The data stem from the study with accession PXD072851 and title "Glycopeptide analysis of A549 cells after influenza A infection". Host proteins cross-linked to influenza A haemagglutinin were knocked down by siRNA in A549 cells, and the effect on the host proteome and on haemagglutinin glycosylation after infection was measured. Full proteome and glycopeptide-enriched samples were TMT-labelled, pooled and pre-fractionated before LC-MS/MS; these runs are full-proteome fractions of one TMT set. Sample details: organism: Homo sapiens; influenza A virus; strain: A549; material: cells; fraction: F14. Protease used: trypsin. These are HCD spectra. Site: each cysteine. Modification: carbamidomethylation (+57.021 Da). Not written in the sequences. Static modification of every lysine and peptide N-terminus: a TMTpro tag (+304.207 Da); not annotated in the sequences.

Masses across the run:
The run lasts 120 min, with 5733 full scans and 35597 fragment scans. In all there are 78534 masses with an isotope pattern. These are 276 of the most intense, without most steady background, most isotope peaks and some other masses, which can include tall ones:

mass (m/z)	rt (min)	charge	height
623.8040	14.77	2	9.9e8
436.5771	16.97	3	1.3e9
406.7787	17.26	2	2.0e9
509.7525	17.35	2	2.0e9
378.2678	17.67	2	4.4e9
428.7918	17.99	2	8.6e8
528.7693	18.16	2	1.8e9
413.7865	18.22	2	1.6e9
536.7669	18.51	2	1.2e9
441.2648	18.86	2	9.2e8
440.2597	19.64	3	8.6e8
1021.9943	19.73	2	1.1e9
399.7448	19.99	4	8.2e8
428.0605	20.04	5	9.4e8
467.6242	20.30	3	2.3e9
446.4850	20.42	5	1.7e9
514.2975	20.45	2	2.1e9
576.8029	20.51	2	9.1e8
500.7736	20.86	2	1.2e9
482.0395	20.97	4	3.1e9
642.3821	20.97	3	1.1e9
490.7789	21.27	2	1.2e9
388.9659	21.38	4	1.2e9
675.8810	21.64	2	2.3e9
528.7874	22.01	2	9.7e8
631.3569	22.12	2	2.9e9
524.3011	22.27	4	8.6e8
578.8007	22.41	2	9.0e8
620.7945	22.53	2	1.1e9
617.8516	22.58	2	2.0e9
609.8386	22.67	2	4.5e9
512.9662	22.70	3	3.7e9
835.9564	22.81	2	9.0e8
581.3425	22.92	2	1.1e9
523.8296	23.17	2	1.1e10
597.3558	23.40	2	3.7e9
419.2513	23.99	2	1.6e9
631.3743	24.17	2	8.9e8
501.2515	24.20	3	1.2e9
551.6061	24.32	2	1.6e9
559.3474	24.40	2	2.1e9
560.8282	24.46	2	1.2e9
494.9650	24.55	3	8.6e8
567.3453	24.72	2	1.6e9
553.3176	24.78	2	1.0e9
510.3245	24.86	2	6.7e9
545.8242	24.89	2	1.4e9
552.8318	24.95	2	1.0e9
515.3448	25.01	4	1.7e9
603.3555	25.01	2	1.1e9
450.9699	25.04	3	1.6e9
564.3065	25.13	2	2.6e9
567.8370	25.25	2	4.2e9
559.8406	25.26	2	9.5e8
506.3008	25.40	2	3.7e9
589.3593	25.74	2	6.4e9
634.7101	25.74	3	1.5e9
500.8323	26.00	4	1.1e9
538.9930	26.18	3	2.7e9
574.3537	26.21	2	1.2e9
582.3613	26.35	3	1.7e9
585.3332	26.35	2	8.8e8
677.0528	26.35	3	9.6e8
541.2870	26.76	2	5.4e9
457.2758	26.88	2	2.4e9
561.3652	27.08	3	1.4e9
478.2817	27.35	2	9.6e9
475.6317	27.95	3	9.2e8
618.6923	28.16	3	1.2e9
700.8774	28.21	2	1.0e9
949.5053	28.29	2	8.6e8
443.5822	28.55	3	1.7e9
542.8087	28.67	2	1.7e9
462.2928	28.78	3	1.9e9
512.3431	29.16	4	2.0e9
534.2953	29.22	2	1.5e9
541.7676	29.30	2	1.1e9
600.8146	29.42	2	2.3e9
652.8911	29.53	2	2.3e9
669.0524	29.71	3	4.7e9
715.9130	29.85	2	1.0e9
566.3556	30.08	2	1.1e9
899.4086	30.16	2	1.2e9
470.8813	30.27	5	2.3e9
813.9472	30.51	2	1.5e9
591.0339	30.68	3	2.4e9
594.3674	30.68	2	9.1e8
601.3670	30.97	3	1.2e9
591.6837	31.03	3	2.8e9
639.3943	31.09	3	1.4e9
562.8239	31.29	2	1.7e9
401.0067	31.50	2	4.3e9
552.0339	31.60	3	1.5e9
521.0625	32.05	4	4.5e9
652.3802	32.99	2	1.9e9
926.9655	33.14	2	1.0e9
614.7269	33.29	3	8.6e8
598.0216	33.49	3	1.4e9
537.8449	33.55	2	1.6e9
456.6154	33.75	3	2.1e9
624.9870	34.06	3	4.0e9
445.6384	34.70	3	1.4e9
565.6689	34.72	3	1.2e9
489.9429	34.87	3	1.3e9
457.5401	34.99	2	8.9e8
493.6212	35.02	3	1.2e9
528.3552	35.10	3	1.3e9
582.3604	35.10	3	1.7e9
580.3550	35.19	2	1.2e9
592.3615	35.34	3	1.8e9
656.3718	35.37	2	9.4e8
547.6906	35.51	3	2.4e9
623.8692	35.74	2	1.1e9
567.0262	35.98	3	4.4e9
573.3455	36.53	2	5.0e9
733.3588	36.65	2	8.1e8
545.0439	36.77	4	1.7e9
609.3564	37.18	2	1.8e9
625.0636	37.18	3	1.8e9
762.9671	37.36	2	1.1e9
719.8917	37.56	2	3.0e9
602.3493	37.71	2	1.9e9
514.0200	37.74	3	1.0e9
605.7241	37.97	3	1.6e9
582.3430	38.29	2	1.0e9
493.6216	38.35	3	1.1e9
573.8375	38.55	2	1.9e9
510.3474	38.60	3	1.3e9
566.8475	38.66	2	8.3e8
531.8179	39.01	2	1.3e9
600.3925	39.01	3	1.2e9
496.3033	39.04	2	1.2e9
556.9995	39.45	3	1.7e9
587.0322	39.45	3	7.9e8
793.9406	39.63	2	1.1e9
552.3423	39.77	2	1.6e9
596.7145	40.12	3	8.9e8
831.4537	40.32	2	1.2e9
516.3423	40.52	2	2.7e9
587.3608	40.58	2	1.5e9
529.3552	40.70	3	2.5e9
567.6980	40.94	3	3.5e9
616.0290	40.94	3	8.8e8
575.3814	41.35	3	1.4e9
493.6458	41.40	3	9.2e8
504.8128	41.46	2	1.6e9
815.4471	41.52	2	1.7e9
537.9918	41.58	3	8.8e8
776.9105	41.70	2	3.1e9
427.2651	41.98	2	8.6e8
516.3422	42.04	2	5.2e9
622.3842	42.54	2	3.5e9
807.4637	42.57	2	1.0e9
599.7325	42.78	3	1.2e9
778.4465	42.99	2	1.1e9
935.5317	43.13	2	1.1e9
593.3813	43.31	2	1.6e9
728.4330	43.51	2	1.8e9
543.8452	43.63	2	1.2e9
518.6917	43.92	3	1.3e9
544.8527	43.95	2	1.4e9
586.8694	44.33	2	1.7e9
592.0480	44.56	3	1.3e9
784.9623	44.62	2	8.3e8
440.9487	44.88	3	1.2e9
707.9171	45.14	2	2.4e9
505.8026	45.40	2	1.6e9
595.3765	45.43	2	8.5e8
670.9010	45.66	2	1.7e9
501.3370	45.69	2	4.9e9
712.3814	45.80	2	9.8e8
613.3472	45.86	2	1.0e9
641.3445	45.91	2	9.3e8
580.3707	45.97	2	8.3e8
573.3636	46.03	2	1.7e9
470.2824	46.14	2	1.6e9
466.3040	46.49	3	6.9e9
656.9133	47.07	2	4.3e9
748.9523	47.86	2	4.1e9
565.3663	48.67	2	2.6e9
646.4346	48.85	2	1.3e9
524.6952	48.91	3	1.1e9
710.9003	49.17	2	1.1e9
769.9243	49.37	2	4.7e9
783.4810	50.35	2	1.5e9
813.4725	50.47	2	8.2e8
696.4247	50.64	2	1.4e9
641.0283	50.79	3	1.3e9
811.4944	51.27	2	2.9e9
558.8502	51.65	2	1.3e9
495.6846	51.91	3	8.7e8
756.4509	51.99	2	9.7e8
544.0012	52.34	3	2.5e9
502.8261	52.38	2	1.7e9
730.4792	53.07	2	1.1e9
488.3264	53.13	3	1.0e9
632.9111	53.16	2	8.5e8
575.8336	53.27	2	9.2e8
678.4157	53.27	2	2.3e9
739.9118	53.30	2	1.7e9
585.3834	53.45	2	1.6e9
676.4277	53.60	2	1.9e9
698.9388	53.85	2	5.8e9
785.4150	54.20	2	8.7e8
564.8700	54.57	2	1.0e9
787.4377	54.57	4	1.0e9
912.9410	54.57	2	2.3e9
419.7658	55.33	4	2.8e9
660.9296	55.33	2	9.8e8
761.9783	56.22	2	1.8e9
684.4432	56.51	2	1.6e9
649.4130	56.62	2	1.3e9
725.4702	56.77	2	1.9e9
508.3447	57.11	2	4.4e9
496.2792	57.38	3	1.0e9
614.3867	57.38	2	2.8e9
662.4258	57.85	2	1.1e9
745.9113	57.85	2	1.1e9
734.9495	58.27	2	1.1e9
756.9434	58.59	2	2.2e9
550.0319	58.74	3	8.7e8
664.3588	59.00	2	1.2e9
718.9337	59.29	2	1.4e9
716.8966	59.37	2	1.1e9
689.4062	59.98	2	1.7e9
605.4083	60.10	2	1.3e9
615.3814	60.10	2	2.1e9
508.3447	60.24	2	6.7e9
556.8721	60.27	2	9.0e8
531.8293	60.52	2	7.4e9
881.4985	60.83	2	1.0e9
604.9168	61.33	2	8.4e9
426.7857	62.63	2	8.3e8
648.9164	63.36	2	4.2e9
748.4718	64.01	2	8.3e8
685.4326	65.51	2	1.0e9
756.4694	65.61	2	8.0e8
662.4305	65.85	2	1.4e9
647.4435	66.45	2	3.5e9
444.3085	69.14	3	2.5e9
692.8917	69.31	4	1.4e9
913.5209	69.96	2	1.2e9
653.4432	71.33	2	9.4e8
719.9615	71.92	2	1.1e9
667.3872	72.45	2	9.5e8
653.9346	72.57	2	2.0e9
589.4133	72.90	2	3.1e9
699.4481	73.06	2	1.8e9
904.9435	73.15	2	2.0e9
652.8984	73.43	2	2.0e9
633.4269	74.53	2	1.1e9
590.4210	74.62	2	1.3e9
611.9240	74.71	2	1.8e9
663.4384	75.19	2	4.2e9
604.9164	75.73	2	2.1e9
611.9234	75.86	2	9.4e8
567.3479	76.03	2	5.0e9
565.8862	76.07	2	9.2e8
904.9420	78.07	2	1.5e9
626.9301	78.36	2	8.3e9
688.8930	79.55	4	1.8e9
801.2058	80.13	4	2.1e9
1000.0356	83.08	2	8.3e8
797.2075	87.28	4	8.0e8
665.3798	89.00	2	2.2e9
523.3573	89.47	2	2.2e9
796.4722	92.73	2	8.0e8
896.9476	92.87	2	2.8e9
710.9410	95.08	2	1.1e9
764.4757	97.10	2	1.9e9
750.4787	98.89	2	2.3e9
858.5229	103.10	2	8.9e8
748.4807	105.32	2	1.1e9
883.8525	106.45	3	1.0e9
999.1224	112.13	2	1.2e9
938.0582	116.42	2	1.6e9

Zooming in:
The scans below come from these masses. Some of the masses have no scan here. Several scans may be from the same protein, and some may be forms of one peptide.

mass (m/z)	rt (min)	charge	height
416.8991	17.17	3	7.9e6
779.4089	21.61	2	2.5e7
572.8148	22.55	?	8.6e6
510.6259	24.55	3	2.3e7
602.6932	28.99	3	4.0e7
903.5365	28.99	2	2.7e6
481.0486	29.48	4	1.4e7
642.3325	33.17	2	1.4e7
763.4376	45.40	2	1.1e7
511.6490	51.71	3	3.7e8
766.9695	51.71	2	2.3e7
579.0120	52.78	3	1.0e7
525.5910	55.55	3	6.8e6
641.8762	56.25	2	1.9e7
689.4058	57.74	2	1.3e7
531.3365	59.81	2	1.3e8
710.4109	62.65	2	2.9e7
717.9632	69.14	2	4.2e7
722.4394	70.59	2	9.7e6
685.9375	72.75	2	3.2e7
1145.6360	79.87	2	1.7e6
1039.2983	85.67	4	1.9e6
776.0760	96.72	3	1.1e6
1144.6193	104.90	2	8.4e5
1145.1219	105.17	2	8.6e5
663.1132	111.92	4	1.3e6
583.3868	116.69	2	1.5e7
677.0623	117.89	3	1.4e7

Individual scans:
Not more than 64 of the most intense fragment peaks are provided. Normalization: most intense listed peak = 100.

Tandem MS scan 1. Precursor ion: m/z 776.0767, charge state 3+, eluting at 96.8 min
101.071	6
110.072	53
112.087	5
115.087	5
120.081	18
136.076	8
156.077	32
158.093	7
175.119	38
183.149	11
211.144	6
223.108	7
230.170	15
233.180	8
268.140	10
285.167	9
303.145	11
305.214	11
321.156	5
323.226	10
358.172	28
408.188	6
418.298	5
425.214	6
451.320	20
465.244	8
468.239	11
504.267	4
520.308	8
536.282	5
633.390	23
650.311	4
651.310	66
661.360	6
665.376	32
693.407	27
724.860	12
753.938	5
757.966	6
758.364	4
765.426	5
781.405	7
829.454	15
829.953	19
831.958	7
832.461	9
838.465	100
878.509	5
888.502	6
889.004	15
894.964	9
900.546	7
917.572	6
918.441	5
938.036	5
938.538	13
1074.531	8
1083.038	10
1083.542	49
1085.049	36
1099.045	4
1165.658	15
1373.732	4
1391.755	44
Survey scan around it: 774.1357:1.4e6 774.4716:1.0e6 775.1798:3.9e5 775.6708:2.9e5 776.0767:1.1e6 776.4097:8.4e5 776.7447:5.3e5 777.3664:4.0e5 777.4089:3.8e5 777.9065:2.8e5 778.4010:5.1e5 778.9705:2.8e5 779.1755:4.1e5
ID: CADQRPESSLLNLISYR, probability 0.99
From: Tuberin (TSC2, P49815)
Annotation:
101.071	immonium Q
112.087	immonium R-NH3
136.076	immonium Y
158.093	y1-NH3
175.119	y1
285.167	int. QR
305.214	intact tag
321.156	y2-NH3
408.188	y3-NH3
425.214	y3
465.244	b1
468.239	b5²⁺
536.282	b2
651.310	b3
724.860	b10²⁺
765.426	y6
781.405	b11²⁺
829.454	y14-H2O²⁺
829.953	y14-NH3²⁺
838.465	y14²⁺
878.509	y7
894.964	b13²⁺
918.441	b5-NH3
1165.658	y10
1373.732	y12-H2O
1391.755	y12

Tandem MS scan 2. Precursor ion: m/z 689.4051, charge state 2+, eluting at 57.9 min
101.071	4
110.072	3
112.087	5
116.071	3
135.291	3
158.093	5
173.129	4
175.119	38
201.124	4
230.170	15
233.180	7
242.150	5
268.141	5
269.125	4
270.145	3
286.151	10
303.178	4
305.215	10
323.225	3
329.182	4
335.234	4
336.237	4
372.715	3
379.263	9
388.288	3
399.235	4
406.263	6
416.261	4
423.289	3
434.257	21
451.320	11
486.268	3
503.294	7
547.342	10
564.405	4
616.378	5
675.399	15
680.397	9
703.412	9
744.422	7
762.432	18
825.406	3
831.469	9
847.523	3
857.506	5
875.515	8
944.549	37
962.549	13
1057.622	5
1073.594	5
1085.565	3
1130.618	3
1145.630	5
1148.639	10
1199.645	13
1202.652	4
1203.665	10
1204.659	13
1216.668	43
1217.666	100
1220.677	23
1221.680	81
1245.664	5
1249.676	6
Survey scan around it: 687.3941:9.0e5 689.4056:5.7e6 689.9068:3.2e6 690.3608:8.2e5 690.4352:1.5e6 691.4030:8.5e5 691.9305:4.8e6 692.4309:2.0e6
ID: ELQSLSLQR, probability 0.99
From: Distal membrane-arm assembly complex protein 2 (DMAC2, Q9NW81) (or a close relative)
Annotation:
101.071	immonium Q
112.087	immonium R-NH3
158.093	y1-NH3
175.119	y1
286.151	y2-NH3
303.178	y2
305.215	intact tag
329.182	int. LQS
399.235	y3-NH3
406.263	a1
416.261	y3
434.257	b1
486.268	y4-NH3
503.294	y4
547.342	b2
616.378	y5
675.399	b3
680.397	p-H2O²⁺
703.412	y6
744.422	b4-H2O
762.432	b4
831.469	y7
847.523	a5
857.506	b5-H2O
875.515	b5
944.549	y8
962.549	b6
1057.622	b7-H2O

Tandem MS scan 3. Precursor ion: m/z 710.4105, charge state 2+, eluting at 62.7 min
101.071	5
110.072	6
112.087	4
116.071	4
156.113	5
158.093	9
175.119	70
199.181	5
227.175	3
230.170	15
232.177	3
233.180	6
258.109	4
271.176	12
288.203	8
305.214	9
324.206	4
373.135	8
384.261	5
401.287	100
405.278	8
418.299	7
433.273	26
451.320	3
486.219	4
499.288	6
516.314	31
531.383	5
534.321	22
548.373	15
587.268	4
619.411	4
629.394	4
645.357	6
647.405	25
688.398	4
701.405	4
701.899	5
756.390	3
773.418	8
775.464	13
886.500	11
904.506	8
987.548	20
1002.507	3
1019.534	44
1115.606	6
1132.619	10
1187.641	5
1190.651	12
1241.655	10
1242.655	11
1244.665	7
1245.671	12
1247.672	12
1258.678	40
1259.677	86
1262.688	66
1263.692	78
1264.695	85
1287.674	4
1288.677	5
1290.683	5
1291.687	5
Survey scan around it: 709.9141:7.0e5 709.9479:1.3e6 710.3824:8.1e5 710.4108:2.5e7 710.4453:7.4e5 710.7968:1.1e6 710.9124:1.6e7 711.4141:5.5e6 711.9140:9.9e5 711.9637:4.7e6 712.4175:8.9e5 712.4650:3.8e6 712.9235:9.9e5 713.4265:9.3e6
ID: QTLQEDLLR, probability 0.99
From: DNA mismatch repair protein Msh2 (MSH2, P43246)
Annotation:
101.071	immonium Q
112.087	immonium R-NH3
158.093	y1-NH3
175.119	y1
199.181	int. LL-CO
227.175	int. LL
258.109	int. QE
271.176	y2-NH3
288.203	y2
305.214	intact tag
373.135	int. QED
384.261	y3-NH3
401.287	y3
405.278	a1
433.273	b1
486.219	int. LQED
499.288	y4-NH3
516.314	y4
534.321	b2
619.411	a3
629.394	b3-H2O
645.357	y5
647.405	b3
701.405	p-H2O²⁺
701.899	p-NH3²⁺
756.390	y6-NH3
773.418	y6
775.464	b4
886.500	y7
904.506	b5
987.548	y8
1002.507	b6-NH3
1019.534	b6
1132.619	b7

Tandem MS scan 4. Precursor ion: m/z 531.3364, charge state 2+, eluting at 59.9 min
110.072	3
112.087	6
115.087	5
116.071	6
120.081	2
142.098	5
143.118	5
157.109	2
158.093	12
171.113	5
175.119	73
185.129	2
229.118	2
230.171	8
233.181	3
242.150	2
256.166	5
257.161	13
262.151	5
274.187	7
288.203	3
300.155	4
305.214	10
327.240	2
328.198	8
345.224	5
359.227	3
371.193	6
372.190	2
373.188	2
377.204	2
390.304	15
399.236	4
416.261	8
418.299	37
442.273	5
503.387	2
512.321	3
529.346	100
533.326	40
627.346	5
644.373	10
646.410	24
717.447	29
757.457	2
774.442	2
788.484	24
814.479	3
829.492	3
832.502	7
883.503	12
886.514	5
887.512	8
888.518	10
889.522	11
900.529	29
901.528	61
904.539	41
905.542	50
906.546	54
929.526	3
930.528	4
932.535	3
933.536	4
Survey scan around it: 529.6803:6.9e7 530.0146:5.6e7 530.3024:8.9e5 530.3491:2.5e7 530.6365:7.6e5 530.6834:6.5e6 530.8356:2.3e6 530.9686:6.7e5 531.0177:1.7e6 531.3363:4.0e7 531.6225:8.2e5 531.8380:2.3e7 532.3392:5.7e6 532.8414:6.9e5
ID: LDIAAVR, probability 0.99
From: DNA mismatch repair protein Msh2 (MSH2, P43246)
Annotation:
112.087	immonium R-NH3
143.118	int. AV-CO
157.109	y1-H2O
158.093	y1-NH3
171.113	int. AV
175.119	y1
185.129	int. IA
229.118	int. DI
242.150	int. AAV
256.166	int. IAA
257.161	y2-NH3
274.187	y2
300.155	int. DIA
305.214	intact tag
328.198	y3-NH3
345.224	y3
371.193	int. DIAA
390.304	a1
399.236	y4-NH3
416.261	y4
418.299	b1
512.321	y5-NH3
529.346	y5
533.326	b2
627.346	y6-NH3
644.373	y6
646.410	b3
717.447	b4
788.484	b5

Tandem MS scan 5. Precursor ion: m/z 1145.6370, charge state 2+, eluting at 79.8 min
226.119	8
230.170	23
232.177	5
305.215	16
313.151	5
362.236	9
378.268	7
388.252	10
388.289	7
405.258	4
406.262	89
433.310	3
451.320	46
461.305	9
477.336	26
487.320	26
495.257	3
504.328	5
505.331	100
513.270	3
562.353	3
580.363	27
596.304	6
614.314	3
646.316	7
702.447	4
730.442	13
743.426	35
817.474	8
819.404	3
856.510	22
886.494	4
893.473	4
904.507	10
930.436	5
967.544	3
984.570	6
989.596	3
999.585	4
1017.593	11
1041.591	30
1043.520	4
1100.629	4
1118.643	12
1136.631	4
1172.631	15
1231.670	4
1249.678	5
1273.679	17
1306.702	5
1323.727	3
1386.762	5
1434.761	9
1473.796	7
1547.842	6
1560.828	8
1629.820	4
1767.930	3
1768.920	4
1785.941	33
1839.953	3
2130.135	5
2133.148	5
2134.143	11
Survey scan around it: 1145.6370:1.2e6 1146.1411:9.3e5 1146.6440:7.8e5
ID: TVPQSSLTMGQLYEK, probability 0.99
From: Gamma-aminobutyric acid receptor-associated protein-like 2 (GABARAPL2, P60520)
Annotation:
226.119	int. PQ
305.215	intact tag
313.151	int. PQS
378.268	a1
406.262	b1
433.310	y1-H2O
451.320	y1
477.336	a2
487.320	b2-H2O
505.331	b2
513.270	int. PQSSL
562.353	y2-H2O
580.363	y2
614.314	int. PQSSLT
702.447	a4
730.442	b4
743.426	y3
817.474	b5
856.510	y4
886.494	b6-H2O
893.473	y13²⁺
904.507	b6
967.544	y5-NH3
984.570	y5
989.596	a7
999.585	b7-H2O
1017.593	b7
1041.591	y6
1100.629	b8-H2O
1118.643	b8
1136.631	p-H2O²⁺
1172.631	y7
1231.670	b9-H2O
1249.678	b9
1273.679	y8
1306.702	b10
1386.762	y9
1434.761	b11
1473.796	y10
1547.842	b12
1560.828	y11
1767.930	y13-H2O
1768.920	y13-NH3
1785.941	y13
1839.953	b14

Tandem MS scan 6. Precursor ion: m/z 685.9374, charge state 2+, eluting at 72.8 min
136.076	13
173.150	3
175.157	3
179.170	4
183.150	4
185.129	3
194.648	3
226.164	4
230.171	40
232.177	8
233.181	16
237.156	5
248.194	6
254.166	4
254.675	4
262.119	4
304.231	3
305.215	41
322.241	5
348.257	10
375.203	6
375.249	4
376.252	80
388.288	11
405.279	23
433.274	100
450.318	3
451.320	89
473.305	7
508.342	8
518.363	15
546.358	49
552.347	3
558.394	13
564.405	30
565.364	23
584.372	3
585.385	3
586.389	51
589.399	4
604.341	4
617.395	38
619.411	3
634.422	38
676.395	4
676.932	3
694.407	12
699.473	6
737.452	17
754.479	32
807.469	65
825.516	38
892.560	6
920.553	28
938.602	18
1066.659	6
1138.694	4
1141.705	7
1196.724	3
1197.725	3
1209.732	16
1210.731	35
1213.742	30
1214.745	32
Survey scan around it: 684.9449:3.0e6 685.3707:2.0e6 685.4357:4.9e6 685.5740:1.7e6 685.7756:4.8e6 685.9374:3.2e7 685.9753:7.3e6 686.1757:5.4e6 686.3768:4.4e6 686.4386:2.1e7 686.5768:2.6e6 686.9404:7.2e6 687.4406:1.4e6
ID: AGLAFGVK, probability 0.50
From: Hydroxyproline dehydrogenase (PRODH2, Q9UF12), if the peptide is right
Annotation:
185.129	int. LA
305.215	intact tag
348.257	a1
375.203	int. AFGV
376.252	b1
405.279	a2
433.274	b2
451.320	y1
518.363	a3
546.358	b3
589.399	y3-H2O
617.395	b4
676.932	p-H2O²⁺
737.452	y4-NH3
754.479	y4
825.516	y5
892.560	a7
920.553	b7
938.602	y6

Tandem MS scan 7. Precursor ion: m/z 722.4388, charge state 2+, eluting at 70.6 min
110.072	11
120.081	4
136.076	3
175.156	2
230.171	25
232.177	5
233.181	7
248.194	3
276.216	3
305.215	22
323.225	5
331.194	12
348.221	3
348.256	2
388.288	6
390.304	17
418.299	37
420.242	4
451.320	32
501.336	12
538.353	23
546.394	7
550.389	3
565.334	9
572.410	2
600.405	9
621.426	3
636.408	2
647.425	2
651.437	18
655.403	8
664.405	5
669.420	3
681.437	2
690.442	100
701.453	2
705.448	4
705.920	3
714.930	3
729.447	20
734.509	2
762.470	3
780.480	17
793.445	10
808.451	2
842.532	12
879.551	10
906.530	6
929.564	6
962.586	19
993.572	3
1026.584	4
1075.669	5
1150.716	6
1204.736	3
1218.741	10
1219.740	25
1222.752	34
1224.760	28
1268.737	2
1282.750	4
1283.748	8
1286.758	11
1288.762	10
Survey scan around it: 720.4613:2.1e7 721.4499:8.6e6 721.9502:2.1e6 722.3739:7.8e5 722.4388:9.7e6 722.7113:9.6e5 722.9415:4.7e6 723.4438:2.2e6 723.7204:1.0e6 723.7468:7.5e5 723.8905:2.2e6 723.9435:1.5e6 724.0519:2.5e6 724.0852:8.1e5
ID: LM(ox)VELSK, probability 0.99
From: T-complex protein 1 subunit epsilon (CCT5, P48643)
Annotation:
305.215	intact tag
390.304	a1
418.299	b1
451.320	y1
501.336	b2-CH4SO
538.353	y2
565.334	b2
600.405	b3-CH4SO
636.408	a3
651.437	y3
664.405	b3
690.442	p-CH4SO²⁺
729.447	b4-CH4SO
762.470	y4-H2O
780.480	y4
793.445	b4
842.532	b5-CH4SO
879.551	y5
906.530	b5
929.564	b6-CH4SO
962.586	y6-CH4SO
1026.584	y6

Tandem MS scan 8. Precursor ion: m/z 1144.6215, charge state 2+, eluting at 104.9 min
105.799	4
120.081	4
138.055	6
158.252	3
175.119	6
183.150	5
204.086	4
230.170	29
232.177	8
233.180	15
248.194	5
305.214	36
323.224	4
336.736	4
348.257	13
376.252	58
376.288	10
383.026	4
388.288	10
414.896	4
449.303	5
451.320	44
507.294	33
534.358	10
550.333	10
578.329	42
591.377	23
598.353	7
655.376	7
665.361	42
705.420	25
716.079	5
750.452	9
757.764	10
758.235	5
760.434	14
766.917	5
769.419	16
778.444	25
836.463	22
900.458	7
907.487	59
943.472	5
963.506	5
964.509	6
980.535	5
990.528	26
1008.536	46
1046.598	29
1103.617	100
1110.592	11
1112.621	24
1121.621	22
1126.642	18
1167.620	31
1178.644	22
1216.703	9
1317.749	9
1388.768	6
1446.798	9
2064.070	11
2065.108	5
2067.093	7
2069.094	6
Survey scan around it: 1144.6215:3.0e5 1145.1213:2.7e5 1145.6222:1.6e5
ID: AMASLETIGPLMNGM(ox)K, probability 0.99
From: DnaJ homolog subfamily C member 13 (DNAJC13, O75165)
Annotation:
305.214	intact tag
348.257	a1
376.252	b1
451.320	y1
507.294	b2
534.358	y2-CH4SO
550.333	a3
578.329	b3
591.377	y3-CH4SO
598.353	y2
655.376	y3
665.361	b4
705.420	y4-CH4SO
750.452	a5
760.434	b5-H2O
769.419	y4
778.444	b5
836.463	y5-CH4SO
900.458	y5
907.487	b6
980.535	a7
990.528	b7-H2O
1008.536	b7
1046.598	y7-CH4SO
1103.617	b8-H2O
1110.592	y7
1112.621	p-CH4SO²⁺
1121.621	b8
1167.620	y8
1178.644	b9
1216.703	y9-CH4SO
1317.749	y10-CH4SO
1388.768	b11
1446.798	y11-CH4SO

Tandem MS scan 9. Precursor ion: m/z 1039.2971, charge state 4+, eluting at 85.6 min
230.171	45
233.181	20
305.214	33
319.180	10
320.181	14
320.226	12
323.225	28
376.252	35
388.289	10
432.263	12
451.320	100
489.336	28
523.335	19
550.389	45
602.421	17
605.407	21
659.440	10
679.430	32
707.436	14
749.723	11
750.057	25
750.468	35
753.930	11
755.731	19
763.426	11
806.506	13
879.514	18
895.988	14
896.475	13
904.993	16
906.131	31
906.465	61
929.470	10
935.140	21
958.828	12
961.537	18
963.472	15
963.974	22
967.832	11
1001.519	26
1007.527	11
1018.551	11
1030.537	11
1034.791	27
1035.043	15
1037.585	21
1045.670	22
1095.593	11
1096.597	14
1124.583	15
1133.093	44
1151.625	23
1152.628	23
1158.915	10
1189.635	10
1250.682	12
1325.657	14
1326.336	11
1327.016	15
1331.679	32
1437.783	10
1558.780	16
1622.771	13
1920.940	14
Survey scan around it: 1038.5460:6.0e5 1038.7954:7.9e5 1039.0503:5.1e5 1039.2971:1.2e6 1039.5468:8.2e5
ID: ALLGFSSDVTDREDDKNQDSVVNGTEAEVK isolated at M+3, probability 0.85 / ALLGFSSDVTDREDDKN(deam)QDSVVNGTEAEVK isolated at M+2, probability 0.10
A deamidated peptide is hard to tell from a heavier isotope of the unmodified one.
From: Striatin (STRN, O43815)
Annotation (first sequence):
305.214	intact tag
376.252	b1
451.320	y1
489.336	b2
550.389	y2
602.421	b3
659.440	b4
679.430	y3
750.468	y4
806.506	b5
879.514	y5
963.472	b15²⁺
963.974	b15²⁺ isotope
967.832	b21³⁺
1037.585	y7
1095.593	b8
1096.597	b8 isotope
1151.625	y8
1152.628	y8 isotope
1250.682	y9

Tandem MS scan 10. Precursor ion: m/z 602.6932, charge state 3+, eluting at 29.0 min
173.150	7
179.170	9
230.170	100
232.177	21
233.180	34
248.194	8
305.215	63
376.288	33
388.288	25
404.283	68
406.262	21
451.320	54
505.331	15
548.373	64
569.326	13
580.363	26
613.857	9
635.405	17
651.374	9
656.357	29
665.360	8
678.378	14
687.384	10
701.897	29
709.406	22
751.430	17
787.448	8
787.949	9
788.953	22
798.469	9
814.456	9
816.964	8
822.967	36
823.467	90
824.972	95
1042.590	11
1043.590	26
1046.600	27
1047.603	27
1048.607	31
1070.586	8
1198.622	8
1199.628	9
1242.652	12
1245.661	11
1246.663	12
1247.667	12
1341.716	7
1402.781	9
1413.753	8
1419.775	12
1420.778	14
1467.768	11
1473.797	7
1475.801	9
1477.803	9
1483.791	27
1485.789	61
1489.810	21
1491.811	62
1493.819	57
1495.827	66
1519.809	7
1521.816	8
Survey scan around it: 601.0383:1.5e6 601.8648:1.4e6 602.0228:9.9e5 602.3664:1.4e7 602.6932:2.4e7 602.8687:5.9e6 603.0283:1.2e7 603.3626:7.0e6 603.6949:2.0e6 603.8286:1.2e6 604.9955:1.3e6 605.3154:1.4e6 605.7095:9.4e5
ID: VTCKEEK, probability 0.99
From: DNA mismatch repair protein Msh2 (MSH2, P43246)
Annotation:
305.215	intact tag
376.288	a1
404.283	b1
451.320	y1
505.331	b2
580.363	y2
613.857	b5²⁺
651.374	y5²⁺
665.360	b3
678.378	b6²⁺
701.897	y6²⁺
709.406	y3
1402.781	y6

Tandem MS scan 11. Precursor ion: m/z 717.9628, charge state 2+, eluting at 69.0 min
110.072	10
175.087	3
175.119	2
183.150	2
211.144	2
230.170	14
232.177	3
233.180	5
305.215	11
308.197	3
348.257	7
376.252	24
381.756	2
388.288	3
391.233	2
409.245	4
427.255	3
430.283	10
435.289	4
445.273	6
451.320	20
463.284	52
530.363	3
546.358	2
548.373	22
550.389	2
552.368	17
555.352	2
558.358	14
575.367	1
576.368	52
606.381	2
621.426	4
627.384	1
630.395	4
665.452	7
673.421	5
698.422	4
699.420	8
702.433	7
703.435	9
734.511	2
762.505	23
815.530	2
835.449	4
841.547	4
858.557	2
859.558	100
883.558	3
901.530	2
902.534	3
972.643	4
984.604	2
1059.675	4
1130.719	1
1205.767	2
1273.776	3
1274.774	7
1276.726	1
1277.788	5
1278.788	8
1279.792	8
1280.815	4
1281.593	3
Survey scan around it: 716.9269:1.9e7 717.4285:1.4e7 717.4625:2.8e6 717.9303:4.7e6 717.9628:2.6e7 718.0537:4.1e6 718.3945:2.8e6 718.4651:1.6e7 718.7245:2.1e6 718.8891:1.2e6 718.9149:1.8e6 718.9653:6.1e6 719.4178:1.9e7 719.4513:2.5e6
ID: ASLPPLTK, probability 0.99
From: Polyhomeotic-like protein 2 (PHC2, Q8IXK0)
Annotation:
183.150	int. LP-CO
211.144	int. LP
305.215	intact tag
308.197	int. LPP
348.257	a1
376.252	b1
381.756	y4²⁺
409.245	int. PPLT
430.283	y5²⁺
435.289	a2
445.273	b2-H2O
451.320	y1
463.284	b2
548.373	a3
552.368	y2
558.358	b3-H2O
576.368	b3
665.452	y3
673.421	b4
762.505	y4
841.547	y5-H2O
859.558	y5
883.558	b6
972.643	y6
984.604	b7
1059.675	y7

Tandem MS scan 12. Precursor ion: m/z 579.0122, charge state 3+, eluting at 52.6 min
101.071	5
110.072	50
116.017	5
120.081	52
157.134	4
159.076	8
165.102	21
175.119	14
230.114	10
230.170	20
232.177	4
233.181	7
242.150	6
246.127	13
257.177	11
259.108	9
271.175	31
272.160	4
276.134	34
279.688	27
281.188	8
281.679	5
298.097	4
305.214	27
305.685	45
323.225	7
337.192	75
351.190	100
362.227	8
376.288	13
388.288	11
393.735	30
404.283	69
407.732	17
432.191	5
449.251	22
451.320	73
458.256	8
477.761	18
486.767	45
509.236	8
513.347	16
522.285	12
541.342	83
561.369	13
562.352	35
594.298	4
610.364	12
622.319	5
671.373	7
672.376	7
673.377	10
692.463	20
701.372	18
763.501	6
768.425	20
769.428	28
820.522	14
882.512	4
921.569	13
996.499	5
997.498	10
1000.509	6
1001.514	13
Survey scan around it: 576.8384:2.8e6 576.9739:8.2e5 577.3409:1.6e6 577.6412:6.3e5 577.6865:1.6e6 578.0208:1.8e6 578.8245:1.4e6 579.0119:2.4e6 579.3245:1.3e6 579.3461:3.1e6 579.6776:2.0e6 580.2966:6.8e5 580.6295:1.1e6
ID: VHCITGALQK, probability 0.99
From: tRNA (32-2'-O)-methyltransferase regulator THADA (THADA, Q6YHU6)
Annotation:
101.071	immonium Q
110.072	immonium H
159.076	int. TG
230.114	int. TGA
242.150	int. LQ
271.175	b2²⁺
272.160	int. ITG
281.679	y2-NH3²⁺
298.097	int. HC
305.214	intact tag
351.190	b3²⁺
376.288	a1
404.283	b1
407.732	b4²⁺
432.191	int. CITG
449.251	b5-H2O²⁺
451.320	y1
458.256	b5²⁺
477.761	b6-H2O²⁺
486.767	b6²⁺
513.347	a2
522.285	b7²⁺
541.342	b2
561.369	y2-H2O
562.352	y2-NH3
673.377	a3
692.463	y3
701.372	b3
763.501	y4
820.522	y5
921.569	y6

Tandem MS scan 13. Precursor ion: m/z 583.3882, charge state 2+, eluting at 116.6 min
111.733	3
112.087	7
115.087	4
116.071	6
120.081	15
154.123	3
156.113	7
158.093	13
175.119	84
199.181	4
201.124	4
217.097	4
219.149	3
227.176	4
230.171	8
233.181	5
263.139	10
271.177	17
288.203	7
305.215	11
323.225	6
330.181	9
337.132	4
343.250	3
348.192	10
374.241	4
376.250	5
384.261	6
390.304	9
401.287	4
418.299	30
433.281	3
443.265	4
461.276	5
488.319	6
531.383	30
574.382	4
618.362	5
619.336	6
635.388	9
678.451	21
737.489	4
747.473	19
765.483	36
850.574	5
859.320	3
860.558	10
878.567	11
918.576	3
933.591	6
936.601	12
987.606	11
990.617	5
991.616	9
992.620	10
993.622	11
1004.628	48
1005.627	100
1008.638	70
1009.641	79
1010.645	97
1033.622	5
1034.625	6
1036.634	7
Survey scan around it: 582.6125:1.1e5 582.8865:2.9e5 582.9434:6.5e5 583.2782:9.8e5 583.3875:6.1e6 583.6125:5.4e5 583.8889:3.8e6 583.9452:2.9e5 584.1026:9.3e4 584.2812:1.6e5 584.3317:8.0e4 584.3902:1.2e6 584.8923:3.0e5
ID: LIFSLLR, probability 0.80 / ILFSILR, probability 0.15
These differ only by I and L, which have the same mass.
From: DnaJ homolog subfamily C member 13 (DNAJC13, O75165) (or a close relative)
Annotation (first sequence):
112.087	immonium R-NH3
120.081	immonium F
158.093	y1-NH3
175.119	y1
271.177	y2-NH3
288.203	y2
305.215	intact tag
330.181	int. IFS-H2O
348.192	int. IFS
384.261	y3-NH3
390.304	a1
401.287	y3
418.299	b1
461.276	int. IFSL
488.319	y4
531.383	b2
574.382	p-H2O²⁺
618.362	y5-NH3
635.388	y5
678.451	b3
737.489	a4
747.473	b4-H2O
765.483	b4
850.574	a5
860.558	b5-H2O
878.567	b5

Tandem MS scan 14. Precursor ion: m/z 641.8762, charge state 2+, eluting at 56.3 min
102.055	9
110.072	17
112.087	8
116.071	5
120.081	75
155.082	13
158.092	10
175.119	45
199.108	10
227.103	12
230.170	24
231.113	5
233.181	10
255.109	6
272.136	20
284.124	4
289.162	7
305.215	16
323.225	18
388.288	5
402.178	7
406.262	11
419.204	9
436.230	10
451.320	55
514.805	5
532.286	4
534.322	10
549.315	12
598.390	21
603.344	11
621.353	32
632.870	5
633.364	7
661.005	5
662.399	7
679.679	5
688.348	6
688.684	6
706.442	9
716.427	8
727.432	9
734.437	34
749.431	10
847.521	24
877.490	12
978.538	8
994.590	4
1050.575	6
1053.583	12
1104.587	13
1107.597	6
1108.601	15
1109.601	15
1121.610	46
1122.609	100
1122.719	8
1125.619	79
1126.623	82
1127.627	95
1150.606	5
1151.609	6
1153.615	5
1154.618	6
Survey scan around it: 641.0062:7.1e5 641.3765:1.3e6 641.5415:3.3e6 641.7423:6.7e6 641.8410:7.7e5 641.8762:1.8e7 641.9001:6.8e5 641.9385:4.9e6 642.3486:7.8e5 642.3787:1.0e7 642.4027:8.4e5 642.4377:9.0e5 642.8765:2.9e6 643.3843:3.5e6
ID: TQSILFNR, probability 0.99
From: DnaJ homolog subfamily C member 13 (DNAJC13, O75165)
Annotation:
112.087	immonium R-NH3
120.081	immonium F
158.092	y1-NH3
175.119	y1
272.136	y2-NH3
289.162	y2
305.215	intact tag
406.262	b1
419.204	y3-NH3
436.230	y3
532.286	y4-NH3
534.322	b2
549.315	y4
603.344	b3-H2O
621.353	b3
632.870	p-H2O²⁺
633.364	p-NH3²⁺
662.399	y5
706.442	a4
716.427	b4-H2O
734.437	b4
749.431	y6
847.521	b5
877.490	y7
994.590	b6

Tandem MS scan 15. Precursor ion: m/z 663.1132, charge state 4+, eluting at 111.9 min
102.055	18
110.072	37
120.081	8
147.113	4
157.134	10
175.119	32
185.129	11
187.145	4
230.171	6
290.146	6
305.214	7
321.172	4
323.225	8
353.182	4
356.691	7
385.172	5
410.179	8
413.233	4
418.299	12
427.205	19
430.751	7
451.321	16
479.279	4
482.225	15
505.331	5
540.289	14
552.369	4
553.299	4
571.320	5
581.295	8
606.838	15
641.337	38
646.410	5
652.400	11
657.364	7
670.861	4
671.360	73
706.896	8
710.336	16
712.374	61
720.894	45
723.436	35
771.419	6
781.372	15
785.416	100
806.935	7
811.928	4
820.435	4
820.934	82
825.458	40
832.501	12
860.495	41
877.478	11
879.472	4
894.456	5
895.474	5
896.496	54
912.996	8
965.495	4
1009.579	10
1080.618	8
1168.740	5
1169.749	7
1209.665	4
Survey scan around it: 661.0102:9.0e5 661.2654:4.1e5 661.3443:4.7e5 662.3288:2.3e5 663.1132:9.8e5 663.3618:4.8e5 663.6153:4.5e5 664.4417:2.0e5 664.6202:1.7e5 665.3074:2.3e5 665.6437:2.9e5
ID: LSFAHPPSAEVEAIALATLHDR, probability 0.99
From: Phosphoribosylformylglycinamidine synthase (PFAS, O15067)
Annotation:
102.055	immonium E
110.072	immonium H
120.081	immonium F
157.134	int. AI-CO
175.119	y1
185.129	int. AI
290.146	y2
305.214	intact tag
321.172	y5²⁺
353.182	int. PPSA
356.691	y6²⁺
385.172	int. PSAE
410.179	y3-NH3
413.233	y7²⁺
418.299	b1
427.205	y3
430.751	b5²⁺
479.279	b6²⁺
482.225	int. PPSAE
505.331	b2
540.289	y4
571.320	b8²⁺
581.295	int. PPSAEV
606.838	b9²⁺
641.337	y5
652.400	b3
671.360	b10²⁺
712.374	y6
720.894	b11²⁺
723.436	b4
785.416	b12²⁺
811.928	b13-H2O²⁺
820.934	b13²⁺
825.458	y7
832.501	a5
860.495	b5
877.478	b14²⁺
879.472	y8-NH3
895.474	y17²⁺
896.496	y8
912.996	b15²⁺
1009.579	y9
1080.618	y10
1209.665	y11

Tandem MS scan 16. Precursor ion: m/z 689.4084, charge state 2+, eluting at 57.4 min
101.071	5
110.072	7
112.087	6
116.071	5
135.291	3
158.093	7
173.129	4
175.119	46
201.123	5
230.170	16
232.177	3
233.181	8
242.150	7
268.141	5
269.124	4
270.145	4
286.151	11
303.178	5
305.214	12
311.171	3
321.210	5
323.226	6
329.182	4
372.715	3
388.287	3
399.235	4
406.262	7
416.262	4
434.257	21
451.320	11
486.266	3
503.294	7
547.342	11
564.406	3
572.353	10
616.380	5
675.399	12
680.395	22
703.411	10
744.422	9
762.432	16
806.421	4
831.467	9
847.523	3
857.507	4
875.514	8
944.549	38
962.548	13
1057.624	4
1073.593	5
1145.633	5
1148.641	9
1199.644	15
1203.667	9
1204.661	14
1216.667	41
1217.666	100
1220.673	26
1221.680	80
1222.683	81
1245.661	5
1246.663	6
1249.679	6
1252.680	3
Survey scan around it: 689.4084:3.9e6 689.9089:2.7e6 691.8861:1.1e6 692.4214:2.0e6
Same precursor as scan 2. The peaks in common include that scan's y1, y2, y3, y4, y5, y6, y7 and y8.
ID: ELQSLSLQR, probability 0.99
From: Distal membrane-arm assembly complex protein 2 (DMAC2, Q9NW81) (or a close relative)
Annotation:
101.071	immonium Q
112.087	immonium R-NH3
158.093	y1-NH3
175.119	y1
286.151	y2-NH3
303.178	y2
305.214	intact tag
311.171	int. LQS-H2O
329.182	int. LQS
399.235	y3-NH3
406.262	a1
416.262	y3
434.257	b1
486.266	y4-NH3
503.294	y4
547.342	b2
616.380	y5
675.399	b3
680.395	p-H2O²⁺
703.411	y6
744.422	b4-H2O
762.432	b4
831.467	y7
847.523	a5
857.507	b5-H2O
875.514	b5
944.549	y8
962.548	b6
1057.624	b7-H2O

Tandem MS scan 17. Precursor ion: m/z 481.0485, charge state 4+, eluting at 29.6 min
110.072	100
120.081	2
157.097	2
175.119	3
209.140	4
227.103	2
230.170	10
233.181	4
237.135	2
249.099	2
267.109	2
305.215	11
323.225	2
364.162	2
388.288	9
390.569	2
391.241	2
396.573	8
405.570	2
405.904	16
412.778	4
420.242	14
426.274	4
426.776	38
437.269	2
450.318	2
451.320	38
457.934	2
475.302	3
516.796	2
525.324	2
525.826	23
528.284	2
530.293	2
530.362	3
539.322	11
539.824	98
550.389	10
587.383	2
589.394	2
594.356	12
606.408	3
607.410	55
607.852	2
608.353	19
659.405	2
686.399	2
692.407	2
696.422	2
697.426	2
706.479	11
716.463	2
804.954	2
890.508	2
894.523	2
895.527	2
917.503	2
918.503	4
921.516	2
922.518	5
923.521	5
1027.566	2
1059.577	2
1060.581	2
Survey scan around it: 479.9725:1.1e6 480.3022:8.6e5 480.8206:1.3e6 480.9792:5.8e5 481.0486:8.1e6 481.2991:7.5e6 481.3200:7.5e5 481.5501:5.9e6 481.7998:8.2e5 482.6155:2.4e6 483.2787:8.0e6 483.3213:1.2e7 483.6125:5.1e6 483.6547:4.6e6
ID: DKPEHVGVK, probability 0.99
From: Iron-sulfur cluster assembly 1 homolog, mitochondrial (ISCA1, Q9BUE6)
Annotation:
110.072	immonium H
157.097	int. VG
209.140	int. HV-CO
227.103	int. PE
237.135	int. HV
249.099	int. EH-H2O
267.109	int. EH
305.215	intact tag
364.162	int. PEH
405.904	b5³⁺
420.242	b1
426.776	b2²⁺
451.320	y1
457.934	b7³⁺
475.302	b3²⁺
530.362	int. KP
539.824	b4²⁺
550.389	y2
607.410	y3
608.353	b5²⁺
659.405	int. KPE
686.399	b7²⁺
706.479	y4

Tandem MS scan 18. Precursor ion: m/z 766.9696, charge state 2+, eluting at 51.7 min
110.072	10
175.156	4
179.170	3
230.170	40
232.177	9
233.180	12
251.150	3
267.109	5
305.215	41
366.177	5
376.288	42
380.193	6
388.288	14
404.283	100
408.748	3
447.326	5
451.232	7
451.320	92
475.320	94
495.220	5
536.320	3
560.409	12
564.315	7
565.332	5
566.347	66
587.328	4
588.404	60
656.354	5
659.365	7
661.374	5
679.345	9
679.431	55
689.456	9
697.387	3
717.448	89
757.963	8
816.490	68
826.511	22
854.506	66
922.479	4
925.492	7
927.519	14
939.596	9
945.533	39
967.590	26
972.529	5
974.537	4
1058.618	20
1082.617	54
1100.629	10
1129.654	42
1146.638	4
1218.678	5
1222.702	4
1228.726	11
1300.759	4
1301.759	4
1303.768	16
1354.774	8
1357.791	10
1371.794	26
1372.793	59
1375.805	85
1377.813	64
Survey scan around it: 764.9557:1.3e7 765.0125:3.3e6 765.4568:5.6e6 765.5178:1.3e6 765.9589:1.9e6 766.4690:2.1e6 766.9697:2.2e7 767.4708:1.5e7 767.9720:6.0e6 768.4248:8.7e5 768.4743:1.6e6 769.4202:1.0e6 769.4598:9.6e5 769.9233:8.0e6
ID: VAIEHLDK, probability 0.99
From: T-complex protein 1 subunit epsilon (CCT5, P48643)
Annotation:
110.072	immonium H
251.150	int. HL
267.109	int. EH
305.215	intact tag
366.177	int. HLD
376.288	a1
380.193	int. IEH
404.283	b1
408.748	y4²⁺
447.326	a2
451.232	int. AIEH
451.320	y1
475.320	b2
495.220	int. EHLD
560.409	a3
565.332	y7²⁺
566.347	y2
588.404	b3
679.431	y3
689.456	a4
717.448	b4
757.963	p-H2O²⁺
816.490	y4
826.511	a5
854.506	b5
927.519	y5-H2O
939.596	a6
945.533	y5
967.590	b6
1058.618	y6
1082.617	b7
1129.654	y7

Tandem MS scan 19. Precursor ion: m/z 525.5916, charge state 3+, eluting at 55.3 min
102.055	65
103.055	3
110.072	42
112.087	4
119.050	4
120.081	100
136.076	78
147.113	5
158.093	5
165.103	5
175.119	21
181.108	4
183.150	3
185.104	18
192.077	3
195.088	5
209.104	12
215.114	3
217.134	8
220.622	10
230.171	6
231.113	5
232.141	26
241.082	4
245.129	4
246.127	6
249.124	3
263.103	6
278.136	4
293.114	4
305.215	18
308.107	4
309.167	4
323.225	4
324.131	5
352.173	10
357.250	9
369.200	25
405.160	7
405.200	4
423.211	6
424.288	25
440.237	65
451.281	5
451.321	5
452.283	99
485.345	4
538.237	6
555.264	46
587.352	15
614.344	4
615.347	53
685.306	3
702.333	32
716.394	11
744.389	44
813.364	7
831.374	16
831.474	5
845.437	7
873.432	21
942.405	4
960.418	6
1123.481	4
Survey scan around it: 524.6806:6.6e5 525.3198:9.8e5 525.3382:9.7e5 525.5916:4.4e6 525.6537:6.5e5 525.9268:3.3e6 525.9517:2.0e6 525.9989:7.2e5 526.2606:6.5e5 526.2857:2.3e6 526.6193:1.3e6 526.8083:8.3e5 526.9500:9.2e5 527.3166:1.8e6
ID: FYEEFDAHGR, probability 0.99
From: General transcription and DNA repair factor IIH helicase subunit XPD (ERCC2, P18074)
Annotation:
102.055	immonium E
110.072	immonium H
112.087	immonium R-NH3
120.081	immonium F
136.076	immonium Y
158.093	y1-NH3
175.119	y1
181.108	int. AH-CO
185.104	y3²⁺
195.088	int. HG
209.104	int. AH
215.114	y2-NH3
220.622	y4²⁺
232.141	y2
263.103	int. FD
278.136	y5²⁺
293.114	int. YE
305.215	intact tag
324.131	int. DAH
352.173	y3-NH3
369.200	y3
423.211	y4-NH3
424.288	a1
440.237	y4
452.283	b1
538.237	y5-NH3
555.264	y5
587.352	a2
615.347	b2
685.306	y6-NH3
702.333	y6
716.394	a3
744.389	b3
813.364	y7-H2O
831.374	y7
845.437	a4
873.432	b4
942.405	y8-H2O
960.418	y8
1123.481	y9

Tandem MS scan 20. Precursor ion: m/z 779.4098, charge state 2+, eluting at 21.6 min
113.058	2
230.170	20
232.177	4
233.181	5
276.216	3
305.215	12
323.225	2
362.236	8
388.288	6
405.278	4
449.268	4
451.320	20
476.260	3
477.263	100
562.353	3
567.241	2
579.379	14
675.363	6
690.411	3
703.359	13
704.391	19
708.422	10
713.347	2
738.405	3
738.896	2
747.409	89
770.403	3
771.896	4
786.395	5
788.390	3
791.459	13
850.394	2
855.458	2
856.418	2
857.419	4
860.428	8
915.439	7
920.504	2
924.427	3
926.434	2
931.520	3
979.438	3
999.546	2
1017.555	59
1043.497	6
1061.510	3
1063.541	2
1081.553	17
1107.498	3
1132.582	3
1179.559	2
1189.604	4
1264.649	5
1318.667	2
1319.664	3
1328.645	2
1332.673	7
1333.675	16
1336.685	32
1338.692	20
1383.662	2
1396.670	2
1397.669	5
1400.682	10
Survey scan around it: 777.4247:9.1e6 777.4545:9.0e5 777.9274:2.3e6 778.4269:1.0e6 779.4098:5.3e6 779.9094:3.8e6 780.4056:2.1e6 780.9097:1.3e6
ID: GDPEM(ox)EQK, probability 0.99
From: Phosphoribosylformylglycinamidine synthase (PFAS, O15067)
Annotation:
305.215	intact tag
362.236	b1
449.268	a2
451.320	y1
477.263	b2
562.353	y2-NH3
579.379	y2
675.363	a4
690.411	y3-H2O
703.359	b4
708.422	y3
747.409	p-CH4SO²⁺
770.403	p-H2O²⁺
786.395	b5-CH4SO
791.459	y4-CH4SO
850.394	b5
855.458	y4
915.439	b6-CH4SO
920.504	y5-CH4SO
979.438	b6
1017.555	y6-CH4SO
1043.497	b7-CH4SO
1063.541	y6-H2O
1081.553	y6
1107.498	b7
1132.582	y7-CH4SO
1179.559	y7-NH3

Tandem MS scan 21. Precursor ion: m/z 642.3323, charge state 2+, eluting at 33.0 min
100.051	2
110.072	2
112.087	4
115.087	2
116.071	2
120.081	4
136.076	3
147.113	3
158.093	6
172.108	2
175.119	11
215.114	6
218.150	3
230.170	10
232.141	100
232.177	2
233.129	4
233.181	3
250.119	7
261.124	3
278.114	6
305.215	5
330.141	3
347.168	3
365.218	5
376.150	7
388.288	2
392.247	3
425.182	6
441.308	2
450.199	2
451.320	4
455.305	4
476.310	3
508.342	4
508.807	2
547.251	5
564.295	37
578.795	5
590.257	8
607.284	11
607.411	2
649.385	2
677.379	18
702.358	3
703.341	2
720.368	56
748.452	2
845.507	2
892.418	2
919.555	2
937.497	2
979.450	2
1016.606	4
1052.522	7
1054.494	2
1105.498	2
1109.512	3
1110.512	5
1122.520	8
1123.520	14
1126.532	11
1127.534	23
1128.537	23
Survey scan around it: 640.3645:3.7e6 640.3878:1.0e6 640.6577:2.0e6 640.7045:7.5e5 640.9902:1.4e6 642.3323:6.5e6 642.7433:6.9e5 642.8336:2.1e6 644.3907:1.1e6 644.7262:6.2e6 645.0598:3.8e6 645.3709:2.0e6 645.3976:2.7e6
ID: SGDLPYDGR, probability 0.99
From: Lipolysis-stimulated lipoprotein receptor (LSR, Q86X29)
Annotation:
112.087	immonium R-NH3
136.076	immonium Y
158.093	y1-NH3
175.119	y1
215.114	y2-NH3
232.141	y2
233.129	int. PY-CO
261.124	int. PY
305.215	intact tag
330.141	y3-NH3
347.168	y3
376.150	int. PYD
392.247	b1
564.295	b3
590.257	y5-NH3
607.284	y5
649.385	a4
677.379	b4
702.358	y6-H2O
703.341	y6-NH3
720.368	y6
892.418	y8
937.497	b6
1052.522	b7

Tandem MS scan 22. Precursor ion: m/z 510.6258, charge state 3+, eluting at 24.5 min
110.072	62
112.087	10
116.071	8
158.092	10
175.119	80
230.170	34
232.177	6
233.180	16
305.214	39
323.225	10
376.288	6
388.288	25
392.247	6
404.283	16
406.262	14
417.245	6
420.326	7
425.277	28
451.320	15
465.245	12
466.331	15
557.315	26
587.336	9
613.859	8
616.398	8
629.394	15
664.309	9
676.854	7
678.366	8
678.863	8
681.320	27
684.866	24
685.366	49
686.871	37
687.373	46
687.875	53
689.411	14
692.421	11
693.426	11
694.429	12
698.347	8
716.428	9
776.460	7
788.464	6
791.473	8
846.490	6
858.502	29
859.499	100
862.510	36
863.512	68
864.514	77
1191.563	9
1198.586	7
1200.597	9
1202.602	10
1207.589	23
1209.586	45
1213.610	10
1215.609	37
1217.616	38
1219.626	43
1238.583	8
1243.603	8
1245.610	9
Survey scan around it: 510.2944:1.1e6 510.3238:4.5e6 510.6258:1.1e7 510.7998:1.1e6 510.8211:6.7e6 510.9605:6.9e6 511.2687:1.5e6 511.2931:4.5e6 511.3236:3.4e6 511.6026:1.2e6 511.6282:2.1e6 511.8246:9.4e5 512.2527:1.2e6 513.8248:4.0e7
ID: CTDKLER, probability 0.90
From: DnaJ homolog subfamily C member 13 (DNAJC13, O75165)
Annotation:
112.087	immonium R-NH3
158.092	y1-NH3
175.119	y1
305.214	intact tag
417.245	y3
425.277	y4²⁺
465.245	b1
557.315	b4²⁺
613.859	b5²⁺
681.320	b3

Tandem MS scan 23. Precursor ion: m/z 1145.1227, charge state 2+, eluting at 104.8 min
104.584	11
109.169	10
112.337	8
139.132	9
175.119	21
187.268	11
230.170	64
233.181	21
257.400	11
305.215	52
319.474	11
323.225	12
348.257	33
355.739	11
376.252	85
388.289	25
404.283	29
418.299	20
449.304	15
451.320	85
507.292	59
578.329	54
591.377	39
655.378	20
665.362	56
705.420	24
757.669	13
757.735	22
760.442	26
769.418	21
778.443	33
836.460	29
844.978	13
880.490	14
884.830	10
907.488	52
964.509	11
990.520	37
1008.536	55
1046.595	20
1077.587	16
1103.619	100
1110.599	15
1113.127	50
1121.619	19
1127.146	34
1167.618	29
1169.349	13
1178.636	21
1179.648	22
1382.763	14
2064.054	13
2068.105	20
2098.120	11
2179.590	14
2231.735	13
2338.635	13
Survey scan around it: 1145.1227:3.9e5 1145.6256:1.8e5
ID: AMASLETIGPLMNGM(ox)K isolated at M+1, probability 0.99
From: DnaJ homolog subfamily C member 13 (DNAJC13, O75165)
Annotation:
305.215	intact tag
348.257	a1
376.252	b1
451.320	y1
507.292	b2
578.329	b3
591.377	y3-CH4SO
655.378	y3
665.362	b4
705.420	y4-CH4SO
760.442	b5-H2O
769.418	y4
778.443	b5
836.460	y5-CH4SO
907.488	b6
990.520	b7-H2O
1008.536	b7
1046.595	y7-CH4SO
1103.619	b8-H2O
1110.599	y7
1121.619	b8
1167.618	y8
1178.636	b9
1179.648	b9 isotope

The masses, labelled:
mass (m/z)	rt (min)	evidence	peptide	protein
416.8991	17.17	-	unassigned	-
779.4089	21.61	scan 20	GDPEM(ox)EQK	PFAS
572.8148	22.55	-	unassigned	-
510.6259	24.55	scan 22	CTDKLER	DNAJC13
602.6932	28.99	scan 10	VTCKEEK	MSH2
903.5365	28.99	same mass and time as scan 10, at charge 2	VTCKEEK	MSH2
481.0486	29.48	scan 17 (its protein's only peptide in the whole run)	DKPEHVGVK	ISCA1 (rests on one peptide)
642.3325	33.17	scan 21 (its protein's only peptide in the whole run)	SGDLPYDGR	LSR (rests on one peptide)
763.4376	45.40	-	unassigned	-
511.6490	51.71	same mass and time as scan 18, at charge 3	VAIEHLDK	CCT5
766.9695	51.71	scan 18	VAIEHLDK	CCT5
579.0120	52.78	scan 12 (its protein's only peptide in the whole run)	VHCITGALQK	THADA (rests on one peptide)
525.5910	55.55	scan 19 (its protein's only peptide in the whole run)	FYEEFDAHGR	ERCC2 (rests on one peptide)
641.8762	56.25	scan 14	TQSILFNR	DNAJC13
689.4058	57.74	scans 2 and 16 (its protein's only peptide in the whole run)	ELQSLSLQR	DMAC2 (or a close relative) (rests on one peptide)
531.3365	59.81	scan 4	LDIAAVR	MSH2
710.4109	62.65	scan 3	QTLQEDLLR	MSH2
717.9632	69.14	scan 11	ASLPPLTK	PHC2
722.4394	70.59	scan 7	LM(ox)VELSK	CCT5
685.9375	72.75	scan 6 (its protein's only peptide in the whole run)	AGLAFGVK (uncertain)	PRODH2, if the peptide is right (rests on one peptide)
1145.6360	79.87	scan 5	TVPQSSLTMGQLYEK	GABARAPL2
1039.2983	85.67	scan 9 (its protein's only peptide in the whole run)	ALLGFSSDVTDREDDKNQDSVVNGTEAEVK isolated at M+3	STRN (rests on one peptide)
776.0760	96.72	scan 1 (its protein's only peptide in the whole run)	CADQRPESSLLNLISYR	TSC2 (rests on one peptide)
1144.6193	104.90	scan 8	AMASLETIGPLMNGM(ox)K	DNAJC13
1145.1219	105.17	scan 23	AMASLETIGPLMNGM(ox)K isolated at M+1	DNAJC13
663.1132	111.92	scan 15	LSFAHPPSAEVEAIALATLHDR	PFAS
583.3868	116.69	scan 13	LIFSLLR (I or L uncertain)	DNAJC13 (or a close relative)
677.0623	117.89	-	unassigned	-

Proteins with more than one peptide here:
- Scans 3, 4 and 10: 3 peptides of DNA mismatch repair protein Msh2 (MSH2, P43246). These scans cover residues 302-308, 374-382 and 525-531 of its 934 residues.
- Scans 7 and 18: 2 peptides of T-complex protein 1 subunit epsilon (CCT5, P48643). These scans cover residues 90-96 and 143-150 of its 541 residues.
- Scans 8, 13, 14, 22 and 23: 4 peptides of DnaJ homolog subfamily C member 13 (DNAJC13, O75165). These scans cover residues 904-910, 1375-1382, 1776-1782 and 2085-2100 of its 2243 residues. 1 of the peptides could also come from a close relative.
- Scans 15 and 20: 2 peptides of Phosphoribosylformylglycinamidine synthase (PFAS, O15067). These scans cover residues 127-148 and 487-494 of its 1338 residues.